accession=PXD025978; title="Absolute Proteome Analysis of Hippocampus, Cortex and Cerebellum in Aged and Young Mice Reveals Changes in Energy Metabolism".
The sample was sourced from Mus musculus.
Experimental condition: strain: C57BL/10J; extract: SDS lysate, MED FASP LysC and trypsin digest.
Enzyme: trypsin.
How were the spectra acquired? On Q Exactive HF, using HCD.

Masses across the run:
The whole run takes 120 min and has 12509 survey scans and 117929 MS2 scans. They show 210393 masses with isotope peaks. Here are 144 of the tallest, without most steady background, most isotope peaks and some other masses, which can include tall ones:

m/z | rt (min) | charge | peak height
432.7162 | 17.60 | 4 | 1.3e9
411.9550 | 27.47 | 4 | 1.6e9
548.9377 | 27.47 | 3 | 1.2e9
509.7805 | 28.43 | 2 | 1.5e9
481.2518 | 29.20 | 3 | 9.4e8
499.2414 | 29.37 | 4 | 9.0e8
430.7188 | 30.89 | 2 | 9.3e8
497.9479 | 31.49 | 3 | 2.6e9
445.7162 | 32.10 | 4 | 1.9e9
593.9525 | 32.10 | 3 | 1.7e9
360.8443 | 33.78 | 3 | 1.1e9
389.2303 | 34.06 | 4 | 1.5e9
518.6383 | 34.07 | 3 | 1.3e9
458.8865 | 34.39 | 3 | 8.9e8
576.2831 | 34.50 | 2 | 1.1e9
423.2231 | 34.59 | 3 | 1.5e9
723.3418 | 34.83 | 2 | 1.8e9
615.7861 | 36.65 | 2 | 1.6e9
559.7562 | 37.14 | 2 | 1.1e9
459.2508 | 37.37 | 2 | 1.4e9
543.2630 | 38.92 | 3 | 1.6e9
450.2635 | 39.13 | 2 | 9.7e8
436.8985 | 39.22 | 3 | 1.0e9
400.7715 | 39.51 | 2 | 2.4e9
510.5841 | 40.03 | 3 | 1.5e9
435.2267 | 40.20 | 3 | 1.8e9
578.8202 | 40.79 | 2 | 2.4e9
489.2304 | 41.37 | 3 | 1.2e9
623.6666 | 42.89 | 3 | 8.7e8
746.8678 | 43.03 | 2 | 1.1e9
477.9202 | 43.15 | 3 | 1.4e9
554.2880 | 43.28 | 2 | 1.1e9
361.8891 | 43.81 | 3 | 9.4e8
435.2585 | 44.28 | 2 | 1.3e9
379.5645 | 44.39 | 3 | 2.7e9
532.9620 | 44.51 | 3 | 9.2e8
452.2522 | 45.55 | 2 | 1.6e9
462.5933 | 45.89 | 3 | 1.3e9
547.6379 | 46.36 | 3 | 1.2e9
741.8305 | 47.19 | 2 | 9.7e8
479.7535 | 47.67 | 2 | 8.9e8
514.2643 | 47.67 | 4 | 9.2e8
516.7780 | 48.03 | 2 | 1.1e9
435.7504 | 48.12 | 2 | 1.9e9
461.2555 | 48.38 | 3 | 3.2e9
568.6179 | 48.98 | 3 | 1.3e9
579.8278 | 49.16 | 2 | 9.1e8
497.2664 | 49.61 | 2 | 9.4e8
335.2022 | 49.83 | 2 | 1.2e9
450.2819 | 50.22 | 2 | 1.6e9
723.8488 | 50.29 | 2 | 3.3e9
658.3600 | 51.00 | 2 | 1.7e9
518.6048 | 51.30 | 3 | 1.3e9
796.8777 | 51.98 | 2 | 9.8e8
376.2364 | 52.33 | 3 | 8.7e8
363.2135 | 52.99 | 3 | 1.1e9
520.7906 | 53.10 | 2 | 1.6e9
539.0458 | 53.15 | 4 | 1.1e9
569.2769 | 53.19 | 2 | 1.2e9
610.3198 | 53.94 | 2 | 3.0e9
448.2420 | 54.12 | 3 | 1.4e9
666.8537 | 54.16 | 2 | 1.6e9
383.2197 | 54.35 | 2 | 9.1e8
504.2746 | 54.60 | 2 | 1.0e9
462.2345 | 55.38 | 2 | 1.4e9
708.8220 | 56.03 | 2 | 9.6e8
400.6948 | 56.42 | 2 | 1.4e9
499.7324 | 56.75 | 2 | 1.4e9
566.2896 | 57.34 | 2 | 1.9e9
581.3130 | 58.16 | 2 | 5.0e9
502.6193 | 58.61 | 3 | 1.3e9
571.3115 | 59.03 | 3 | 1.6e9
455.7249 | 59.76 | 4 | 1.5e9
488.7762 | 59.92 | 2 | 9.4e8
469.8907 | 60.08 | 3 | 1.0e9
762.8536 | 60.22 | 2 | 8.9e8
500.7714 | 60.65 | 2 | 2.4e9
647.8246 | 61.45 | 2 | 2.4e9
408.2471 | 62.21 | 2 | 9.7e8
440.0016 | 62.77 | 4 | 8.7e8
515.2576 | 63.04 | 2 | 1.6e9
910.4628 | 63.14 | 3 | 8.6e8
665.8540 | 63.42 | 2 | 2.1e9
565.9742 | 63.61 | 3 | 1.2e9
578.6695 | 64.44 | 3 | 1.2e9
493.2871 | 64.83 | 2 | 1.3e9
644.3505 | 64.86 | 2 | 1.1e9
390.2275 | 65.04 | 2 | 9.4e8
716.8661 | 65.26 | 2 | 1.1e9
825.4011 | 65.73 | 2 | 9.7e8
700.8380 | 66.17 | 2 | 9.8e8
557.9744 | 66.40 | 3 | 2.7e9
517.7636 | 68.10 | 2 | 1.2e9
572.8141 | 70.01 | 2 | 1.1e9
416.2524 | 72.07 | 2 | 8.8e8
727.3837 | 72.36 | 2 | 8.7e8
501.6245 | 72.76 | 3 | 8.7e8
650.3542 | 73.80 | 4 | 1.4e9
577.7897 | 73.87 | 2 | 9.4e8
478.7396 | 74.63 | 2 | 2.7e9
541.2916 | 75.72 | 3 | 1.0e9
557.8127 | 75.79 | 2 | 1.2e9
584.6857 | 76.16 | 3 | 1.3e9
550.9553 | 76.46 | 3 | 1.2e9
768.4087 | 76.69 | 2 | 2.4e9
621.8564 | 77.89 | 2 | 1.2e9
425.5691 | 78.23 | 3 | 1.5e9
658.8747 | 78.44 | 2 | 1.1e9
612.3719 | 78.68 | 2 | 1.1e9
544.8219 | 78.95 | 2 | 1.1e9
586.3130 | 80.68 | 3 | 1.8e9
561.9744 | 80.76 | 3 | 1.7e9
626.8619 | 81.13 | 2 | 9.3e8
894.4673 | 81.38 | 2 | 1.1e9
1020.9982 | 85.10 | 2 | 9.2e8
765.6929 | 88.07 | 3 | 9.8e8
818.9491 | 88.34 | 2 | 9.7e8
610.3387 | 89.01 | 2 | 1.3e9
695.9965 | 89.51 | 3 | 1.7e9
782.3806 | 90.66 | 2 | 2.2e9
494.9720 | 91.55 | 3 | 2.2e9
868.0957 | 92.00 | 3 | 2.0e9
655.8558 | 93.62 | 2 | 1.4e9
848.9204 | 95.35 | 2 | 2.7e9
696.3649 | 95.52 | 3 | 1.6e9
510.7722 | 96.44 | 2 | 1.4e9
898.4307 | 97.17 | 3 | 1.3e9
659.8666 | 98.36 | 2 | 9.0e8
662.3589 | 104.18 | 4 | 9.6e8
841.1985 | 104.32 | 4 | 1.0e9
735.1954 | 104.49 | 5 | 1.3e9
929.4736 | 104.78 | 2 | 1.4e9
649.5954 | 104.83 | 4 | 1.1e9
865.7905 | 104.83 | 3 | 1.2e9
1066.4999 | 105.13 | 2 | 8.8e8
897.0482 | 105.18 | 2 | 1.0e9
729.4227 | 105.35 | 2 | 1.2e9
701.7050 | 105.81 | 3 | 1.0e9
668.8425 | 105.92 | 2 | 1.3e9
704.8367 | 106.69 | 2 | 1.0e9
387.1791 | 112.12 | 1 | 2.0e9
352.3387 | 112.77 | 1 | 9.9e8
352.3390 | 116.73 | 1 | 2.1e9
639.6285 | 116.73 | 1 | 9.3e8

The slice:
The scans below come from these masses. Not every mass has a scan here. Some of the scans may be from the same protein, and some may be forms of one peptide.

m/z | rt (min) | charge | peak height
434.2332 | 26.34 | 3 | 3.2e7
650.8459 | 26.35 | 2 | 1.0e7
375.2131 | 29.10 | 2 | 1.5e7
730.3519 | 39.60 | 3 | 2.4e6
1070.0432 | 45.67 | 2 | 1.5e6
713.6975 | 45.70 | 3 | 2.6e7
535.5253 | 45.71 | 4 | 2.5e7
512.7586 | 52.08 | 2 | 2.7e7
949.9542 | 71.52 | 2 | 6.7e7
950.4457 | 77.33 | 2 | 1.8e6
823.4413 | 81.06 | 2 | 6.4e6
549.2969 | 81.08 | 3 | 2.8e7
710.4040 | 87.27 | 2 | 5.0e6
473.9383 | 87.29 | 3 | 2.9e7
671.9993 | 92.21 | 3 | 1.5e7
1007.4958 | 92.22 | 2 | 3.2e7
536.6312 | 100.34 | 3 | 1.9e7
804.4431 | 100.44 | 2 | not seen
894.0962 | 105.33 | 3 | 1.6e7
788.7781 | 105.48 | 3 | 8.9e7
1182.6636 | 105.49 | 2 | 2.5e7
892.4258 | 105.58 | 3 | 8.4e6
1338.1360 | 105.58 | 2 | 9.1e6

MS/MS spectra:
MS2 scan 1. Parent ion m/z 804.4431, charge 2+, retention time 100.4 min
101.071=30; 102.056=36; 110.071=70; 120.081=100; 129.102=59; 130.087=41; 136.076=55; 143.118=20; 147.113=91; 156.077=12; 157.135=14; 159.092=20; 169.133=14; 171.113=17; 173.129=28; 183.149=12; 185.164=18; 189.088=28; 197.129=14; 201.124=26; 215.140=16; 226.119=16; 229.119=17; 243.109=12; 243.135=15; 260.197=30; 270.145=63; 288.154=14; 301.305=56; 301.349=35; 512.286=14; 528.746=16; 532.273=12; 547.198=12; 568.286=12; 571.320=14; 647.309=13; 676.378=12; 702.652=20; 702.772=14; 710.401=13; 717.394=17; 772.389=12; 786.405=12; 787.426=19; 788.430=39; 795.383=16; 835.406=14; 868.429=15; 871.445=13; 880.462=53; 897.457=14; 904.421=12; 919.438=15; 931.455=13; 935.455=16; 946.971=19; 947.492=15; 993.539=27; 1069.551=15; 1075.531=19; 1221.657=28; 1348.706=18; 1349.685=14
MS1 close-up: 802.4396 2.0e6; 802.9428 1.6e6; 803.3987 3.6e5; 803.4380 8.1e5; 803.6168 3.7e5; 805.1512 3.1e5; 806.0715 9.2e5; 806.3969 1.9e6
Assigned peaks: 147.113 [y1]; 260.197 [y2]; 717.394 [y5]; 880.462 [y6]; 993.539 [y7]; 1221.657 [y9]; 710.401 [y11^2+]; 189.088 [b2]; 288.154 [b3]; 1348.706 [b11]; 129.102 [y1-18]; 130.087 [y1-17]; 270.145 [b3-18]; 136.076 [Imm-Y]; 159.092 [Imm-W]
First choice: TSVVDLLYWRDIK - confident

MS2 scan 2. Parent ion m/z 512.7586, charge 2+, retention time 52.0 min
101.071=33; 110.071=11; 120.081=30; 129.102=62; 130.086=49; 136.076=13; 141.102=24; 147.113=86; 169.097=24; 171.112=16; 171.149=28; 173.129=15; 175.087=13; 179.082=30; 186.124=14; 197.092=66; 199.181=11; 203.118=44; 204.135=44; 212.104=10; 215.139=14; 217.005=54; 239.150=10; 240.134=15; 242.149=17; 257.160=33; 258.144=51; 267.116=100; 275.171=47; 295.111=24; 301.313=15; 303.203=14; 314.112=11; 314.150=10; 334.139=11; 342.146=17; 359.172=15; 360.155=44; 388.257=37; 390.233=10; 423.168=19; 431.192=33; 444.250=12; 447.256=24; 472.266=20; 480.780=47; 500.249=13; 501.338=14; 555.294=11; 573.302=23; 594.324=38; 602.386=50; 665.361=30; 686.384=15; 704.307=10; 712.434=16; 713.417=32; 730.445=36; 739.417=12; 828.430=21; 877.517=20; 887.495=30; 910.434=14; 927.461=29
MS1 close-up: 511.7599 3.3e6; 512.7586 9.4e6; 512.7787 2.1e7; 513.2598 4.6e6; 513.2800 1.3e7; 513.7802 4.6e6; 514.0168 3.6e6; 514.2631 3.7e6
Assigned peaks: nothing assigned
First choice: unknown
A peptide near this m/z would explain some peaks: M(ox)FQTLIQK (2+), giving 147.113 [y1]; 275.171 [y2]; 295.111 [b2]; 388.257 [y3]; 423.168 [b3]; 501.338 [y4]; 602.386 [y5]; 730.445 [y6]; 877.517 [y7]

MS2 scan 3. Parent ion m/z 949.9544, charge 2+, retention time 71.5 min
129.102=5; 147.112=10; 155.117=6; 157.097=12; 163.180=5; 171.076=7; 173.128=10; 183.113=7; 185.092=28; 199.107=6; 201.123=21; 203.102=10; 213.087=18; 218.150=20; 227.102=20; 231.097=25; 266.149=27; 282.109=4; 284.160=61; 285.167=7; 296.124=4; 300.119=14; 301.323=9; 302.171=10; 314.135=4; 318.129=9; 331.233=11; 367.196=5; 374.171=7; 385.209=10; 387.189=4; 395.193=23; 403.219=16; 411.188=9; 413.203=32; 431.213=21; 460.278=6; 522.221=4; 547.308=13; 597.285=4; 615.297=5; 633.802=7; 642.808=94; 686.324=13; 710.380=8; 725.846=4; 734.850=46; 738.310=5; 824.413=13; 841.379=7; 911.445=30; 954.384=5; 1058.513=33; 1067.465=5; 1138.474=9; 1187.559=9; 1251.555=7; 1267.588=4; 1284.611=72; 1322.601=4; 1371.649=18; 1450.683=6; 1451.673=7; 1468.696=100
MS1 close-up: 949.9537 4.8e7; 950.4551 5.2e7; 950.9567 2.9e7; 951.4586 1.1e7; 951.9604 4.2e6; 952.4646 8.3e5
Assigned peaks: 147.112 [y1]; 218.150 [y2]; 331.233 [y3]; 460.278 [y4]; 547.308 [y5]; 824.413 [y7]; 911.445 [y8]; 1058.513 [y9]; 1187.559 [y10]; 1284.611 [y11]; 642.808 [y11^2+]; 1371.649 [y12]; 686.324 [y12^2+]; 1468.696 [y13]; 734.850 [y13^2+]; 201.123 [b2]; 302.171 [b3]; 431.213 [b4]; 615.297 [b6]; 129.102 [y1-18]; 1267.588 [y11-17]; 633.802 [y11-18^2+]; 1450.683 [y13-18]; 1451.673 [y13-17]; 725.846 [y13-18^2+]; 183.113 [b2-18]; 284.160 [b3-18]; 413.203 [b4-18]; 597.285 [b6-18]; 173.128 [a2]; 403.219 [a4]; 157.097 [int(PS-28)]; 185.092 [int(PS)]; 199.107 [int(EP-28)]; 203.102 [int(TE-28)]; 213.087 [int(TE-18)]; 227.102 [int(EP)]; 231.097 [int(TE)]; 296.124 [int(EPS-18)]; 300.119 [int(STE-18)]; 314.135 [int(EPS)]; 318.129 [int(STE)]; 374.171 [int(PEF)]; 411.188 [int(EPSP)]; 738.310 [int(PEFSNY)]
First choice: LSTEPSPEFSNYSEIAK - confident

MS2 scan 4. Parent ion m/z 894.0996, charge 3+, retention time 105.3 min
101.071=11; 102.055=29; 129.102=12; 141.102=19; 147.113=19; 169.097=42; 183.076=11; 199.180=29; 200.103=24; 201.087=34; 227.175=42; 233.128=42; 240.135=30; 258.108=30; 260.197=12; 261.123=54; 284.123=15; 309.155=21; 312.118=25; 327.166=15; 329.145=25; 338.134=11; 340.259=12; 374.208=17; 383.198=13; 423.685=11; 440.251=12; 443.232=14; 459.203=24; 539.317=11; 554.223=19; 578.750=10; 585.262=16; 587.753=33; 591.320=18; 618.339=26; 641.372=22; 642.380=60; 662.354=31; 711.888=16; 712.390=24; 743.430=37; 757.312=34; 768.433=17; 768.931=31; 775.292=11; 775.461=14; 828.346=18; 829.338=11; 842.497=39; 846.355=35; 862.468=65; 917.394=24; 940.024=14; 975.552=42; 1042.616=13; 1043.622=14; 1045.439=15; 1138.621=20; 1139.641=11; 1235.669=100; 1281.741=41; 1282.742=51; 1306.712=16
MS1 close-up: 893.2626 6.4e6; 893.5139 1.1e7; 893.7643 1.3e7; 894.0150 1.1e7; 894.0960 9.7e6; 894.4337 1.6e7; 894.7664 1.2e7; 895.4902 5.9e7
Assigned peaks: 147.113 [y1]; 260.197 [y2]; 591.320 [y5]; 662.354 [y6]; 862.468 [y8]; 975.552 [y9]; 1138.621 [y10]; 1235.669 [y11]; 618.339 [y11^2+]; 1306.712 [y12]; 846.355 [b8]; 917.394 [b9]; 129.102 [y1-18]; 338.134 [b3-18]; 757.312 [b7-18]; 828.346 [b8-18]; 829.338 [b8-17]; 102.055 [a1]; 329.145 [int(AQE)]; 374.208 [int(PYI)]; 101.071 [Imm-Q]
First choice: EPESFNAAAQEAEAPYISIACDLIK - confident
Another precursor seems to contribute: LLLADENGRVGGINLLTAGALAGVPAASLVTPADVIK (4+), giving 227.175 [b2]; 340.259 [b3]; 642.380 [y6]; 743.430 [y7]; 842.497 [y8]; 1042.616 [y10]; 1281.741 [y13]

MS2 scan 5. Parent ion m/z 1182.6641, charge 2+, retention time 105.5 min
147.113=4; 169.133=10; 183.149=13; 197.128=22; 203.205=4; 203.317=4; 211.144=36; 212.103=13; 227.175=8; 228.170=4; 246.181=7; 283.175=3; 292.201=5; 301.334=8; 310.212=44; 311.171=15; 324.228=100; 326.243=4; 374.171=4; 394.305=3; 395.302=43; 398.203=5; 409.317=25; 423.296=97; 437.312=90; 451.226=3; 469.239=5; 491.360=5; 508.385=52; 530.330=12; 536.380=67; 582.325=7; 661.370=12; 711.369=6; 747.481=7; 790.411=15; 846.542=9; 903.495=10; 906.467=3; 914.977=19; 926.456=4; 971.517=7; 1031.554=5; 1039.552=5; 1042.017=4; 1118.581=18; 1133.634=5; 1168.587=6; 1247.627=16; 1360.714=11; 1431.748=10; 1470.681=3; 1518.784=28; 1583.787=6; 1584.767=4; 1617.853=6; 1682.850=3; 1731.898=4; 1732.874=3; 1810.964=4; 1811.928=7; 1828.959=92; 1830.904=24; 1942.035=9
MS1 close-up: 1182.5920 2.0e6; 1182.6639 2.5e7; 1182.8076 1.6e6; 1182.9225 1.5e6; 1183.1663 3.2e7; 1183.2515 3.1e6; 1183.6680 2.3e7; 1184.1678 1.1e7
Assigned peaks: 147.113 [y1]; 246.181 [y2]; 530.330 [y5]; 661.370 [y6]; 790.411 [y7]; 903.495 [y8]; 1031.554 [y9]; 1118.581 [y10]; 1247.627 [y11]; 1360.714 [y12]; 1431.748 [y13]; 1518.784 [y14]; 1617.853 [y15]; 1731.898 [y16]; 1828.959 [y17]; 914.977 [y17^2+]; 1942.035 [y18]; 971.517 [y18^2+]; 197.128 [b2]; 310.212 [b3]; 423.296 [b4]; 536.380 [b5]; 747.481 [b7]; 846.542 [b8]; 228.170 [y2-18]; 1811.928 [y17-17]; 906.467 [y17-17^2+]; 292.201 [b3-18]; 169.133 [a2]; 395.302 [a4]; 508.385 [a5]; 183.149 [int(PL-28)]; 211.144 [int(PL)]; 212.103 [int(PN)]; 227.175 [int(LL)]; 311.171 [int(PNV)]; 324.228 [int(PLL)]; 398.203 [int(PNVS)]; 437.312 [int(PLLL)]; 469.239 [int(PNVSA)]; 582.325 [int(PNVSAL)]
First choice: VPLLLPNVSALESQIEMGNIVK - confident

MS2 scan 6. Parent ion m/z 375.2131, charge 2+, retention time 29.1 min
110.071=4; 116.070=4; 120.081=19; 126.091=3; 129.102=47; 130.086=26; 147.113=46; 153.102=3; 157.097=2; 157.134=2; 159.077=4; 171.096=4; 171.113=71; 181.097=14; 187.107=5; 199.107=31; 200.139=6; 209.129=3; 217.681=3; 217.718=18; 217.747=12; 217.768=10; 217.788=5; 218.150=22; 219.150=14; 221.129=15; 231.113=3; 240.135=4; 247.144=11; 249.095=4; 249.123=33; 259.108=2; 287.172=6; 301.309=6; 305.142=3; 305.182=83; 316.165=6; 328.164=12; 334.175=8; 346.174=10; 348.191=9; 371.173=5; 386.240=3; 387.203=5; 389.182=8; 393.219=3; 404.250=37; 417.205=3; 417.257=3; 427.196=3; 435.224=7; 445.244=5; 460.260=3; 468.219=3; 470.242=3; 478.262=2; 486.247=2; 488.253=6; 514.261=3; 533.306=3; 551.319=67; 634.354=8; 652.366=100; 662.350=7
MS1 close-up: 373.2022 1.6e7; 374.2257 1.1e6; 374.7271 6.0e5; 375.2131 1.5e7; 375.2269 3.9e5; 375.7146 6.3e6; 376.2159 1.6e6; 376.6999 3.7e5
Assigned peaks: 147.113 [y1]; 218.150 [y2]; 305.182 [y3]; 404.250 [y4]; 551.319 [y5]; 652.366 [y6]; 199.107 [b2]; 346.174 [b3]; 445.244 [b4]; 129.102 [y1-18]; 130.086 [y1-17]; 200.139 [y2-18]; 287.172 [y3-18]; 386.240 [y4-18]; 533.306 [y5-18]; 634.354 [y6-18]; 181.097 [b2-18]; 328.164 [b3-18]; 514.261 [b5-18]; 171.113 [a2]; 159.077 [int(SA)]; 187.107 [int(VS)]; 219.150 [int(FV-28)]; 221.129 [int(TF-28)]; 231.113 [int(TF-18)]; 247.144 [int(FV)]; 249.123 [int(TF)]; 316.165 [int(FVS-18)]; 334.175 [int(FVS)]; 348.191 [int(TFV)]; 435.224 [int(TFVS)]; 120.081 [Imm-F]
First choice: PTFVSAK - confident

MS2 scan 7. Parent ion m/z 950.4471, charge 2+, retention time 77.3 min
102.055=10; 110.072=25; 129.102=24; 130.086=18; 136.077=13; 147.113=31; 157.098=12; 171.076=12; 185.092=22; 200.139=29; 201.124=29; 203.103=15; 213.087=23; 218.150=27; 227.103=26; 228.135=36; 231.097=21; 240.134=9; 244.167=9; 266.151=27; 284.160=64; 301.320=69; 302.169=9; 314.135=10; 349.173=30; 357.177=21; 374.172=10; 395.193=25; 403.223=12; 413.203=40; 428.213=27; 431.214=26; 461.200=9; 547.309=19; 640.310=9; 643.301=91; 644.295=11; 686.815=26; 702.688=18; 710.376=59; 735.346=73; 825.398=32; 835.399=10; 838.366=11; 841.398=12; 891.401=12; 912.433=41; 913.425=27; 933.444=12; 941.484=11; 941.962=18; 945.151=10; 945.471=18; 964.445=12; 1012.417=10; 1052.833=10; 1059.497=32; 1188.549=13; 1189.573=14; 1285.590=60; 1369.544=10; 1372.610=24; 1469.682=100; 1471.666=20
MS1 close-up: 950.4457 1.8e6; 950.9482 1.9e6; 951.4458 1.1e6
Against scan 3, the neutral mass is about 0.99 Da heavier. Recurring here: scan 3's b2, b3, b4, y1, y2 and y5. Moved by the same mass: scan 3's y7 to 825.398, y8 to 912.433, y9 to 1059.497, y10 to 1188.549, y11 to 1285.590.
Assigned peaks: 147.113 [y1]; 218.150 [y2]; 547.309 [y5]; 710.376 [y6]; 825.398 [y7]; 912.433 [y8]; 1059.497 [y9]; 1188.549 [y10]; 1285.590 [y11]; 643.301 [y11^2+]; 1372.610 [y12]; 686.815 [y12^2+]; 1469.682 [y13]; 735.346 [y13^2+]; 201.124 [b2]; 302.169 [b3]; 431.214 [b4]; 841.398 [b8]; 129.102 [y1-18]; 130.086 [y1-17]; 200.139 [y2-18]; 284.160 [b3-18]; 413.203 [b4-18]; 157.098 [int(PS-28)]; 185.092 [int(PS)]; 203.103 [int(TE-28)]; 213.087 [int(TE-18)]; 227.103 [int(EP)]; 231.097 [int(TE)]; 314.135 [int(EPS)]; 374.172 [int(PEF)]; 461.200 [int(SPEF)]; 102.055 [Imm-E]; 136.077 [Imm-Y]
First choice: LSTEPSPEFSN(deam)YSEIAK - confident

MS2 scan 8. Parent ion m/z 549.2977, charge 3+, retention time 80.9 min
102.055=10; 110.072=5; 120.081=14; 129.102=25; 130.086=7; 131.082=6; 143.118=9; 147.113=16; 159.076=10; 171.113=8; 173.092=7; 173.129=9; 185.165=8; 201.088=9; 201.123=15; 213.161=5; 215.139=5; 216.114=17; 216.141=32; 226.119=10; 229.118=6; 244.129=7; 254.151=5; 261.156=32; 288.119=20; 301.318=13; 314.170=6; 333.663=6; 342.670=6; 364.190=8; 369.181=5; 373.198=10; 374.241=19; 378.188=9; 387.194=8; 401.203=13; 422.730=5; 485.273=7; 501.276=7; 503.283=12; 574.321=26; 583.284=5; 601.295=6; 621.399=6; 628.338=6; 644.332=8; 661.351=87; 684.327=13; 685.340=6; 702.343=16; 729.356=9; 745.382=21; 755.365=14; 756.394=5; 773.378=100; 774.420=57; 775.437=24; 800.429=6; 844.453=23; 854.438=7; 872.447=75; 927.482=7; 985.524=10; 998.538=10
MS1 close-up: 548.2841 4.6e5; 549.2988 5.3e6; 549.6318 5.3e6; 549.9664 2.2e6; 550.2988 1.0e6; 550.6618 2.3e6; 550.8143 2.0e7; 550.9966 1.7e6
Assigned peaks: 147.113 [y1]; 261.156 [y2]; 131.082 [y2^2+]; 374.241 [y3]; 503.283 [y4]; 574.321 [y5]; 661.351 [y6]; 601.295 [b5]; 702.343 [b6]; 773.378 [b7]; 387.194 [b7^2+]; 872.447 [b8]; 985.524 [b9]; 129.102 [y1-18]; 130.086 [y1-17]; 244.129 [y2-17]; 485.273 [y4-18]; 644.332 [y6-17]; 583.284 [b5-18]; 684.327 [b6-18]; 342.670 [b6-18^2+]; 755.365 [b7-18]; 378.188 [b7-18^2+]; 854.438 [b8-18]; 102.055 [a1]; 745.382 [a7]; 844.453 [a8]; 143.118 [int(AV-28)]; 159.076 [int(SA)]; 171.113 [int(AV)]; 173.092 [int(TA)]; 173.129 [int(SL-28)]; 185.165 [int(VL-28)]; 201.088 [int(AE)]; 201.123 [int(SL)]; 213.161 [int(VL)]; 215.139 [int(LT)]; 288.119 [int(SAE)]; 314.170 [int(AEL)]; 401.203 [int(LSAE)]
First choice: EDRSLTAVLSAELNK - confident

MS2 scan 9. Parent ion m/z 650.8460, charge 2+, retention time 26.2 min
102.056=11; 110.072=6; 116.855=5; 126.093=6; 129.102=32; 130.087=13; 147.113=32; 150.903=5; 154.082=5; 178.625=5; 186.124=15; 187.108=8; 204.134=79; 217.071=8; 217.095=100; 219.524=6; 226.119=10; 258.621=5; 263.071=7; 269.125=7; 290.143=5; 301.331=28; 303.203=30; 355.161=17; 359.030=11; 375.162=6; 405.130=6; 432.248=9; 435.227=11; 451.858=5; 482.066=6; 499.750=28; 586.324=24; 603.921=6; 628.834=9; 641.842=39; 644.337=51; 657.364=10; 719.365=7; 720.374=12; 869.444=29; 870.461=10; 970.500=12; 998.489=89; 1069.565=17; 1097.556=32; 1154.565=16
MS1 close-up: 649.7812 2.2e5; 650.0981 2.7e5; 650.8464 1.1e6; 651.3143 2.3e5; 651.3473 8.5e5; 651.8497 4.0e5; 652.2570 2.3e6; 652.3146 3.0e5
Assigned peaks: 147.113 [y1]; 204.134 [y2]; 303.203 [y3]; 432.248 [y4]; 657.364 [y6]; 586.324 [y11^2+]; 644.337 [b6]; 869.444 [b8]; 435.227 [b8^2+]; 998.489 [b9]; 499.750 [b9^2+]; 1097.556 [b10]; 1154.565 [b11]; 129.102 [y1-18]; 130.087 [y1-17]; 186.124 [y2-18]; 187.108 [y2-17]; 269.125 [b2-17]; 102.056 [a1]; 970.500 [a9]; 1069.565 [a10]; 641.842 [p-18^2+]; 226.119 [int(PQ)]; 355.161 [int(PQE)]
First choice: ERLSASPQEVGK - confident

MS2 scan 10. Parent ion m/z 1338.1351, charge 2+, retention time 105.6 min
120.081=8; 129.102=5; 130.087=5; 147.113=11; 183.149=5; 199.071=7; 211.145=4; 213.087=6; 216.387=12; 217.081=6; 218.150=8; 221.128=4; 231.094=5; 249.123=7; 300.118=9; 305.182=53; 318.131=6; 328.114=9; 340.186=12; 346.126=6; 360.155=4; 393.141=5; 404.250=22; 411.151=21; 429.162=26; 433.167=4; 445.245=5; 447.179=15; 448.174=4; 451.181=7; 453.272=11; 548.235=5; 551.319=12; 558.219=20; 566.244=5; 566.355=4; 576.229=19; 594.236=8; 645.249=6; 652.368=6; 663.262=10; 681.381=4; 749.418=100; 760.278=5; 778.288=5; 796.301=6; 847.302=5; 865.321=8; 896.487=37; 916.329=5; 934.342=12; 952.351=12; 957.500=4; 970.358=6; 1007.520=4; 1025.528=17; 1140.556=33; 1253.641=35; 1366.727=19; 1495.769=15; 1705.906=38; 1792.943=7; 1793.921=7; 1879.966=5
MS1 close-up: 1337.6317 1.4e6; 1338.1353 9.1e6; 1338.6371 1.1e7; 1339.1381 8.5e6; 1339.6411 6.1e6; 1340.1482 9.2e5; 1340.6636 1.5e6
Relative to scan 6, the neutral mass is about 1925.84 Da heavier. The peaks in common include scan 6's y1, y2, y3, y4, y5 and y6.
Assigned peaks: 147.113 [y1]; 218.150 [y2]; 305.182 [y3]; 404.250 [y4]; 551.319 [y5]; 652.368 [y6]; 749.418 [y7]; 896.487 [y8]; 1025.528 [y9]; 1140.556 [y10]; 1253.641 [y11]; 1366.727 [y12]; 1495.769 [y13]; 1705.906 [y15]; 1792.943 [y16]; 1879.966 [y17]; 217.081 [b2]; 346.126 [b3]; 594.236 [b5]; 796.301 [b7]; 970.358 [b9]; 129.102 [y1-18]; 130.087 [y1-17]; 1007.520 [y9-18]; 199.071 [b2-18]; 328.114 [b3-18]; 429.162 [b4-18]; 576.229 [b5-18]; 663.262 [b6-18]; 778.288 [b7-18]; 865.321 [b8-18]; 952.351 [b9-18]; 318.131 [a3]; 566.244 [a5]; 183.149 [int(PI-28)]; 211.145 [int(PI)]; 221.128 [int(TF-28)]; 249.123 [int(TF)]; 340.186 [int(PIE)]; 445.245 [int(PTFV)]; 451.181 [int(TFSD)]; 453.272 [int(PIEI)]; 566.355 [int(PIEII)]; 681.381 [int(PIEIID)]; 120.081 [Imm-F]
First choice: ESETFSDSSPIEIIDEFPTFVSAK - confident

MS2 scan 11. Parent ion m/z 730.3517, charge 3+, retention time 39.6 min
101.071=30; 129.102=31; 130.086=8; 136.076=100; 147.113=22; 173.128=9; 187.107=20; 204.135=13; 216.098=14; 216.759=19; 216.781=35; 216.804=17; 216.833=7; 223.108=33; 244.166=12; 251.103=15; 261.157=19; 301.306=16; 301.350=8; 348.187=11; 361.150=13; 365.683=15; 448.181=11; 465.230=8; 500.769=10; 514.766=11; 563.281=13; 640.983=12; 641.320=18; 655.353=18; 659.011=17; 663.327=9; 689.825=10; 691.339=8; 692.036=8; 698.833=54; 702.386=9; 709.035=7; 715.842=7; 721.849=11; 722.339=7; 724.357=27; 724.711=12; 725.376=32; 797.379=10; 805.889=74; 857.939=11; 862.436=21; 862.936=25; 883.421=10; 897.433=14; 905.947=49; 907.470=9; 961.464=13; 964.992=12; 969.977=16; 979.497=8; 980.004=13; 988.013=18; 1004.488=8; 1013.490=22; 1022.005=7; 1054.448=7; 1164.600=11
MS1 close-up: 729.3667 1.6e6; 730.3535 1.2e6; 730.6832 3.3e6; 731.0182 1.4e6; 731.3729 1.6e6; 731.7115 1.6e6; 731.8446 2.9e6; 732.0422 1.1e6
Assigned peaks: 147.113 [y1]; 261.157 [y2]; 348.187 [y3]; 563.281 [y5]; 691.339 [y6]; 724.357 [y12^2+]; 805.889 [y13^2+]; 862.436 [y14^2+]; 905.947 [y15^2+]; 969.977 [y16^2+]; 1013.490 [y17^2+]; 251.103 [b2]; 129.102 [y1-18]; 130.086 [y1-17]; 715.842 [y12-17^2+]; 797.379 [y13-17^2+]; 897.433 [y15-17^2+]; 961.464 [y16-17^2+]; 1004.488 [y17-18^2+]; 361.150 [b3-18]; 448.181 [b4-18]; 223.108 [a2]; 216.098 [int(SQ)]; 101.071 [Imm-Q]; 136.076 [Imm-Y]; 862.936 [y14^2+ isotope]
First choice: YSQSIYMQNRNIQTNSNK - confident

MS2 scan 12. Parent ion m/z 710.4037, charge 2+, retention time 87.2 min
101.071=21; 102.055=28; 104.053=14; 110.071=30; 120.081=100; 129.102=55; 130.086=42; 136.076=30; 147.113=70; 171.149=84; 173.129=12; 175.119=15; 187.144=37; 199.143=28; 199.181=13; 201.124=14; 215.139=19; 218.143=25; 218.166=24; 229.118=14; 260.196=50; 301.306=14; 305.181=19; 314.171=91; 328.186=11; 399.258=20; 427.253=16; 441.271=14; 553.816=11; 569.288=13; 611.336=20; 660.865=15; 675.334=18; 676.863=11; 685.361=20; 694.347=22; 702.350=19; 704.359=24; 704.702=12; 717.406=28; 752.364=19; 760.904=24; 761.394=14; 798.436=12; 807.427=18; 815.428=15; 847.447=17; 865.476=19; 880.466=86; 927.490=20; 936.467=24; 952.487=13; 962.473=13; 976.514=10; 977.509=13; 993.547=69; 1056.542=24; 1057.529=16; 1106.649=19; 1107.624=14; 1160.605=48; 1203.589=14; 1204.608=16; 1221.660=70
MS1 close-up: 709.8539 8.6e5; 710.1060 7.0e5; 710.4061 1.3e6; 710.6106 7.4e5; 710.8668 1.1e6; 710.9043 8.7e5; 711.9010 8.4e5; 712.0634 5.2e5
Against scan 1, the neutral mass is about 188.08 Da lighter. Shared peaks include that scan's y1, y2, y5, y6, y7 and y9. Shifted by that mass: scan 1's b11 to 1160.605 (b9 here).
Assigned peaks: 147.113 [y1]; 260.196 [y2]; 717.406 [y5]; 880.466 [y6]; 993.547 [y7]; 1106.649 [y8]; 553.816 [y8^2+]; 1221.660 [y9]; 611.336 [y9^2+]; 660.865 [y10^2+]; 199.143 [b2]; 314.171 [b3]; 427.253 [b4]; 1160.605 [b9]; 129.102 [y1-18]; 130.086 [y1-17]; 976.514 [y7-17]; 171.149 [a2]; 399.258 [a4]; 201.124 [int(DL-28)]; 229.118 [int(DL)]; 328.186 [int(VDL)]; 441.271 [int(VDLL)]; 136.076 [Imm-Y]
First choice: VVDLLYWRDIK - confident

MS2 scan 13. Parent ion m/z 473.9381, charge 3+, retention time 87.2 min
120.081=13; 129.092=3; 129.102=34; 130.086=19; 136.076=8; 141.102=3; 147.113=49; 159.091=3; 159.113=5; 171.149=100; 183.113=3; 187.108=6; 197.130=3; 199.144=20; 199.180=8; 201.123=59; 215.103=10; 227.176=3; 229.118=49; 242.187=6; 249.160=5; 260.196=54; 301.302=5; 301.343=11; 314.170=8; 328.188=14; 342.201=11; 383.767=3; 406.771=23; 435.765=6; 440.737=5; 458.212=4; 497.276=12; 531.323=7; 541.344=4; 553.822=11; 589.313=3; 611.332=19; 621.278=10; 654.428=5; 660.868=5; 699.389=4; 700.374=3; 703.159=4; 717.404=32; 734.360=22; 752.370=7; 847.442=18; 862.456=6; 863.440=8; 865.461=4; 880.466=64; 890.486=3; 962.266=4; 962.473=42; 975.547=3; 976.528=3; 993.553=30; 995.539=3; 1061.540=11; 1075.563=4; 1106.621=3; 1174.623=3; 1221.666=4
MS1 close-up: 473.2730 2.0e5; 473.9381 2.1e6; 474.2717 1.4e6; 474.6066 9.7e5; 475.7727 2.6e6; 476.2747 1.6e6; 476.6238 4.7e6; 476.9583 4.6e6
The same neutral mass as scan 12, in a different charge state and at about the same time. Shared peaks include scan 12's y2, y5, y6, y7, y8^2+, y9, y9^2+ and y10^2+.
Assigned peaks: 147.113 [y1]; 260.196 [y2]; 531.323 [y4]; 717.404 [y5]; 880.466 [y6]; 440.737 [y6^2+]; 993.553 [y7]; 497.276 [y7^2+]; 1106.621 [y8]; 553.822 [y8^2+]; 1221.666 [y9]; 611.332 [y9^2+]; 660.868 [y10^2+]; 199.144 [b2]; 314.170 [b3]; 129.102 [y1-18]; 130.086 [y1-17]; 242.187 [y2-18]; 699.389 [y5-18]; 700.374 [y5-17]; 862.456 [y6-18]; 863.440 [y6-17]; 975.547 [y7-18]; 976.528 [y7-17]; 171.149 [a2]; 187.108 [int(VD-28)]; 199.180 [int(LL-28)]; 201.123 [int(DL-28)]; 215.103 [int(VD)]; 227.176 [int(LL)]; 229.118 [int(DL)]; 328.188 [int(VDL)]; 342.201 [int(DLL)]; 458.212 [int(WRD)]; 621.278 [int(YWRD)]; 136.076 [Imm-Y]; 159.091 [Imm-W]
First choice: VVDLLYWRDIK - confident

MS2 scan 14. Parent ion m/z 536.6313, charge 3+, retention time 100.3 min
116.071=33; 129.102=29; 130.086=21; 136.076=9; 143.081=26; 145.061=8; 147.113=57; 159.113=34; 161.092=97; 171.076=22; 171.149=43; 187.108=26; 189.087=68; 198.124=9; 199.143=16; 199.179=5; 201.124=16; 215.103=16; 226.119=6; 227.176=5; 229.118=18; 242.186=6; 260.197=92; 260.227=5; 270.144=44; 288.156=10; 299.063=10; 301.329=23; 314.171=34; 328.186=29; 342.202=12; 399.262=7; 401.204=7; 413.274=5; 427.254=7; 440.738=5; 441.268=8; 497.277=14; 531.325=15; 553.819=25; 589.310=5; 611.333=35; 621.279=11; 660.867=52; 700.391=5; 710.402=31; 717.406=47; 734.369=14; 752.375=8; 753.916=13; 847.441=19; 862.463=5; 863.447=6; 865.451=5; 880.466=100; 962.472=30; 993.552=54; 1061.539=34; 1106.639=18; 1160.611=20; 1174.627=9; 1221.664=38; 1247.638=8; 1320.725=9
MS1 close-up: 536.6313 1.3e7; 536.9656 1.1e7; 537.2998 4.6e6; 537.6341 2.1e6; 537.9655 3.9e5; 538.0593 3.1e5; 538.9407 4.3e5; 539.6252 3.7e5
Same neutral mass as scan 1, at another charge and at about the same time. Shared peaks include scan 1's b3, y1, y2, y5, y6, y7, y9 and y11^2+.
Assigned peaks: 147.113 [y1]; 260.197 [y2]; 531.325 [y4]; 717.406 [y5]; 880.466 [y6]; 440.738 [y6^2+]; 993.552 [y7]; 497.277 [y7^2+]; 1106.639 [y8]; 553.819 [y8^2+]; 1221.664 [y9]; 611.333 [y9^2+]; 1320.725 [y10]; 660.867 [y10^2+]; 710.402 [y11^2+]; 753.916 [y12^2+]; 189.087 [b2]; 288.156 [b3]; 129.102 [y1-18]; 130.086 [y1-17]; 242.186 [y2-18]; 862.463 [y6-18]; 863.447 [y6-17]; 171.076 [b2-18]; 270.144 [b3-18]; 161.092 [a2]; 159.113 [int(SV-28)]; 171.149 [int(VV-28)]; 187.108 [int(SV)]; 199.143 [int(VV)]; 199.179 [int(LL-28)]; 201.124 [int(DL-28)]; 215.103 [int(VD)]; 227.176 [int(LL)]; 229.118 [int(DL)]; 314.171 [int(VVD)]; 328.186 [int(VDL)]; 342.202 [int(DLL)]; 401.204 [int(SVVD)]; 427.254 [int(VVDL)]; 441.268 [int(VDLL)]; 621.279 [int(YWRD)]; 136.076 [Imm-Y]
First choice: TSVVDLLYWRDIK - confident

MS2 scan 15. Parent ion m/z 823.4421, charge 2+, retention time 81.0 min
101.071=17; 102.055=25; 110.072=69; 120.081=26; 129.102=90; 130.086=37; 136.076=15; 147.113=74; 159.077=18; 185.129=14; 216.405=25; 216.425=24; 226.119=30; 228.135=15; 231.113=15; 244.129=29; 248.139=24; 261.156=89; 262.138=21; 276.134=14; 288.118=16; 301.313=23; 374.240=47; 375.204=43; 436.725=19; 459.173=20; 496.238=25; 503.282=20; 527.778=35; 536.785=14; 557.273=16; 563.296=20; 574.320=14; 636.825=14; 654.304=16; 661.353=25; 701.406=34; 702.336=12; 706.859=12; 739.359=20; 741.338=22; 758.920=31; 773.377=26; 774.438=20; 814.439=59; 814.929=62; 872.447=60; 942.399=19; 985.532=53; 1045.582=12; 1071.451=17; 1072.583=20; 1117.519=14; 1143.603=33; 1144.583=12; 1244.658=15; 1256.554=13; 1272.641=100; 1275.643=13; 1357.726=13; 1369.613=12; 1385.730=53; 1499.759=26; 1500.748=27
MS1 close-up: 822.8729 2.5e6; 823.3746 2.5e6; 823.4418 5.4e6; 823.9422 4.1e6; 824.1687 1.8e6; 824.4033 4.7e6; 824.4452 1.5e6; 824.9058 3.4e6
The same neutral mass as scan 8, in a different charge state and at about the same time. The peaks in common include scan 8's b8, b9, y1, y2, y3, y4, y5 and y6.
Assigned peaks: 147.113 [y1]; 261.156 [y2]; 374.240 [y3]; 503.282 [y4]; 574.320 [y5]; 661.353 [y6]; 774.438 [y7]; 1045.582 [y10]; 701.406 [y13^2+]; 758.920 [y14^2+]; 702.336 [b6]; 773.377 [b7]; 872.447 [b8]; 436.725 [b8^2+]; 985.532 [b9]; 536.785 [b10^2+]; 1143.603 [b11]; 1272.641 [b12]; 636.825 [b12^2+]; 1385.730 [b13]; 1499.759 [b14]; 129.102 [y1-18]; 130.086 [y1-17]; 244.129 [y2-17]; 527.778 [b10-18^2+]; 563.296 [b11-18^2+]; 102.055 [a1]; 1357.726 [a13]; 814.439 [p-18^2+]; 814.929 [p-17^2+]; 159.077 [int(SA)]; 228.135 [int(LN)]; 288.118 [int(SAE)]
First choice: EDRSLTAVLSAELNK - confident

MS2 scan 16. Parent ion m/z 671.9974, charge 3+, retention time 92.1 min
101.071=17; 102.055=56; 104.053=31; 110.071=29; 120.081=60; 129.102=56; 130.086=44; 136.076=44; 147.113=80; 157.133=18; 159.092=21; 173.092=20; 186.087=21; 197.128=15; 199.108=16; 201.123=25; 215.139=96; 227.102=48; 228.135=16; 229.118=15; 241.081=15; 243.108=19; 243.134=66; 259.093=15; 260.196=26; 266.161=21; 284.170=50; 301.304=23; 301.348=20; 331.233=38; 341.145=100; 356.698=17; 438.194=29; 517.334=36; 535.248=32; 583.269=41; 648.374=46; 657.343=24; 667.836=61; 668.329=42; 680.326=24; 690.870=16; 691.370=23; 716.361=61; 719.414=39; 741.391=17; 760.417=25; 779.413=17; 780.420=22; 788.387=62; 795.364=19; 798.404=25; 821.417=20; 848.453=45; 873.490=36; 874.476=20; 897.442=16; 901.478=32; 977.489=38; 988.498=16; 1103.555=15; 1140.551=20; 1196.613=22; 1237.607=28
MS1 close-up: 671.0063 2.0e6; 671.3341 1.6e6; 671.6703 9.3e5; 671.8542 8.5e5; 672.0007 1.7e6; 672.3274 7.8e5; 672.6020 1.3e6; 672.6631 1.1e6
Assigned peaks: 147.113 [y1]; 260.196 [y2]; 331.233 [y3]; 517.334 [y5]; 648.374 [y6]; 719.414 [y7]; 848.453 [y8]; 977.489 [y9]; 1140.551 [y10]; 1237.607 [y11]; 667.836 [y12^2+]; 716.361 [y13^2+]; 243.134 [b2]; 583.269 [b5]; 680.326 [b6]; 129.102 [y1-18]; 130.086 [y1-17]; 215.139 [a2]; 199.108 [int(EP-28)]; 227.102 [int(EP)]; 241.081 [int(EE-18)]; 259.093 [int(EE)]; 341.145 [int(PEN)]; 535.248 [int(PENPP)]; 102.055 [Imm-E]; 104.053 [Imm-M]; 136.076 [Imm-Y]
First choice: LEPENPPPYEEAMSVALK - confident

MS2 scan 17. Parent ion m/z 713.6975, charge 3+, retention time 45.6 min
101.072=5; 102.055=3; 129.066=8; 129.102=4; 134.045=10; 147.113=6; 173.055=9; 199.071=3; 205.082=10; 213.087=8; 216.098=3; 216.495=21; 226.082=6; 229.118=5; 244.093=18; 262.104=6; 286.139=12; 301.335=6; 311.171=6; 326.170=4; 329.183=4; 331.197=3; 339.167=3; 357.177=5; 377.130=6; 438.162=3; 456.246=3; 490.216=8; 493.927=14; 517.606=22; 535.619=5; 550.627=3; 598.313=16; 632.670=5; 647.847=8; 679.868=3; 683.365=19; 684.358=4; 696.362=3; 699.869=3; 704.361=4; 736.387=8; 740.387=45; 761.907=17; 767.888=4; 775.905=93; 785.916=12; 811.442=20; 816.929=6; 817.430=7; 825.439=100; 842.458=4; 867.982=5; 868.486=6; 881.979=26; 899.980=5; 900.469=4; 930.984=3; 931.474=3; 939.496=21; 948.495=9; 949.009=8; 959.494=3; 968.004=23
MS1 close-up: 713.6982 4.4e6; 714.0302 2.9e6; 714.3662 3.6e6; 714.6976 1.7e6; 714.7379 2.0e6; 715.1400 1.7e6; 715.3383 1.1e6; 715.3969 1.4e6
Assigned peaks: 147.113 [y1]; 736.387 [y13^2+]; 785.916 [y14^2+]; 842.458 [y15^2+]; 899.980 [y16^2+]; 948.495 [y17^2+]; 632.670 [y17^3+]; 244.093 [b2]; 129.102 [y1-18]; 939.496 [y17-18^2+]; 226.082 [b2-18]; 438.162 [b4-18]; 102.055 [a1]; 216.098 [a2]; 101.072 [Imm-Q]
First choice: ENPDIVNQSQQAQAREALK - fairly confident

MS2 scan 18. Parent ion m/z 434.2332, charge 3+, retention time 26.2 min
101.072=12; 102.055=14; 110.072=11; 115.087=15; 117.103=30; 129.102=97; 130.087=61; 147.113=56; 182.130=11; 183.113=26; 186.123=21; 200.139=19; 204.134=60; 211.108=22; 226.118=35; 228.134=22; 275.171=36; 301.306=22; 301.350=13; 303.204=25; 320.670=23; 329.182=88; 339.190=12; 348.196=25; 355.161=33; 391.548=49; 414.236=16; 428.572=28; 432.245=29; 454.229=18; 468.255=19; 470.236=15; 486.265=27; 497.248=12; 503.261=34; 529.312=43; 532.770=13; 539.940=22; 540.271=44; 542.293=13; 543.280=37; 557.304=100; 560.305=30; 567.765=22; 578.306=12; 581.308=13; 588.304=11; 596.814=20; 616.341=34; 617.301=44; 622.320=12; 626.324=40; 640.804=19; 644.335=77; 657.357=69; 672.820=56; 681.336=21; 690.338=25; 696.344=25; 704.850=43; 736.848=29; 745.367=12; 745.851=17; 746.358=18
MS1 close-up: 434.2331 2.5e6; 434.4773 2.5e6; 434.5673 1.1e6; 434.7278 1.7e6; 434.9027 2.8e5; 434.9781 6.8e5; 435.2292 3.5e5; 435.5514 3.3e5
The same neutral mass as scan 9, at another charge and at about the same time. The peaks in common include that scan's b6, y1, y2, y3, y4 and y6.
Assigned peaks: 147.113 [y1]; 204.134 [y2]; 303.204 [y3]; 432.245 [y4]; 560.305 [y5]; 657.357 [y6]; 329.182 [y6^2+]; 486.265 [b4]; 557.304 [b5]; 644.335 [b6]; 129.102 [y1-18]; 130.087 [y1-17]; 186.123 [y2-18]; 414.236 [y4-18]; 542.293 [y5-18]; 543.280 [y5-17]; 320.670 [y6-17^2+]; 468.255 [b4-18]; 626.324 [b6-18]; 102.055 [a1]; 529.312 [a5]; 616.341 [a6]; 226.118 [int(PQ)]; 355.161 [int(PQE)]; 454.229 [int(PQEV)]; 101.072 [Imm-Q]
First choice: ERLSASPQEVGK - confident

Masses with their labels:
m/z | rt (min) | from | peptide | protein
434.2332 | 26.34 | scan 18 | ERLSASPQEVGK | Rtn4
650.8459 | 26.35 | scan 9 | ERLSASPQEVGK | Rtn4
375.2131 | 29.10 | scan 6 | PTFVSAK | Rtn4
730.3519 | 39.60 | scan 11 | YSQSIYMQNRNIQTNSNK | Pkp2
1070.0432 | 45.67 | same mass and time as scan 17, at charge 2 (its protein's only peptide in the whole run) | ENPDIVNQSQQAQAREALK | Arih2 (rests on one peptide)
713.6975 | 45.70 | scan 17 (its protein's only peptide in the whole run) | ENPDIVNQSQQAQAREALK | Arih2 (rests on one peptide)
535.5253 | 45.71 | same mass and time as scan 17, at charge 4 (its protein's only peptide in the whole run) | ENPDIVNQSQQAQAREALK | Arih2 (rests on one peptide)
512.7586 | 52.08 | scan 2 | not assigned | -
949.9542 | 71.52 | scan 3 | LSTEPSPEFSNYSEIAK | Rtn4
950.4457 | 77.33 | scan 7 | LSTEPSPEFSN(deam)YSEIAK | Rtn4
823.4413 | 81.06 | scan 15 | EDRSLTAVLSAELNK | Rtn4
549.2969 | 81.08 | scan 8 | EDRSLTAVLSAELNK | Rtn4
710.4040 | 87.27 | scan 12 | VVDLLYWRDIK | Rtn4
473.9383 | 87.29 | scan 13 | VVDLLYWRDIK | Rtn4
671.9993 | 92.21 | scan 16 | LEPENPPPYEEAMSVALK | Rtn4
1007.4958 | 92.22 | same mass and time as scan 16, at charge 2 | LEPENPPPYEEAMSVALK | Rtn4
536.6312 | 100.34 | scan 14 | TSVVDLLYWRDIK | Rtn4
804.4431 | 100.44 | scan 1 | TSVVDLLYWRDIK | Rtn4
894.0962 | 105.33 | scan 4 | EPESFNAAAQEAEAPYISIACDLIK | Rtn4
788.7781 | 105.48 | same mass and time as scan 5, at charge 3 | VPLLLPNVSALESQIEMGNIVK | Rtn4
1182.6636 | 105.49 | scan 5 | VPLLLPNVSALESQIEMGNIVK | Rtn4
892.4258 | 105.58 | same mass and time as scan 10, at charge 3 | ESETFSDSSPIEIIDEFPTFVSAK | Rtn4
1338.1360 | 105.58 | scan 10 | ESETFSDSSPIEIIDEFPTFVSAK | Rtn4

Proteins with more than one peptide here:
- Scans 1, 3, 4, 5, 6, 7, 8, 9, 10, 12, 13, 14, 15, 16 and 18: 10 peptides of Reticulon-4 (Rtn4, Q99P72). These scans cover residues 630-647, 657-681, 685-701, 763-774, 831-854, 918-939 and 958-985 of its 1162 residues.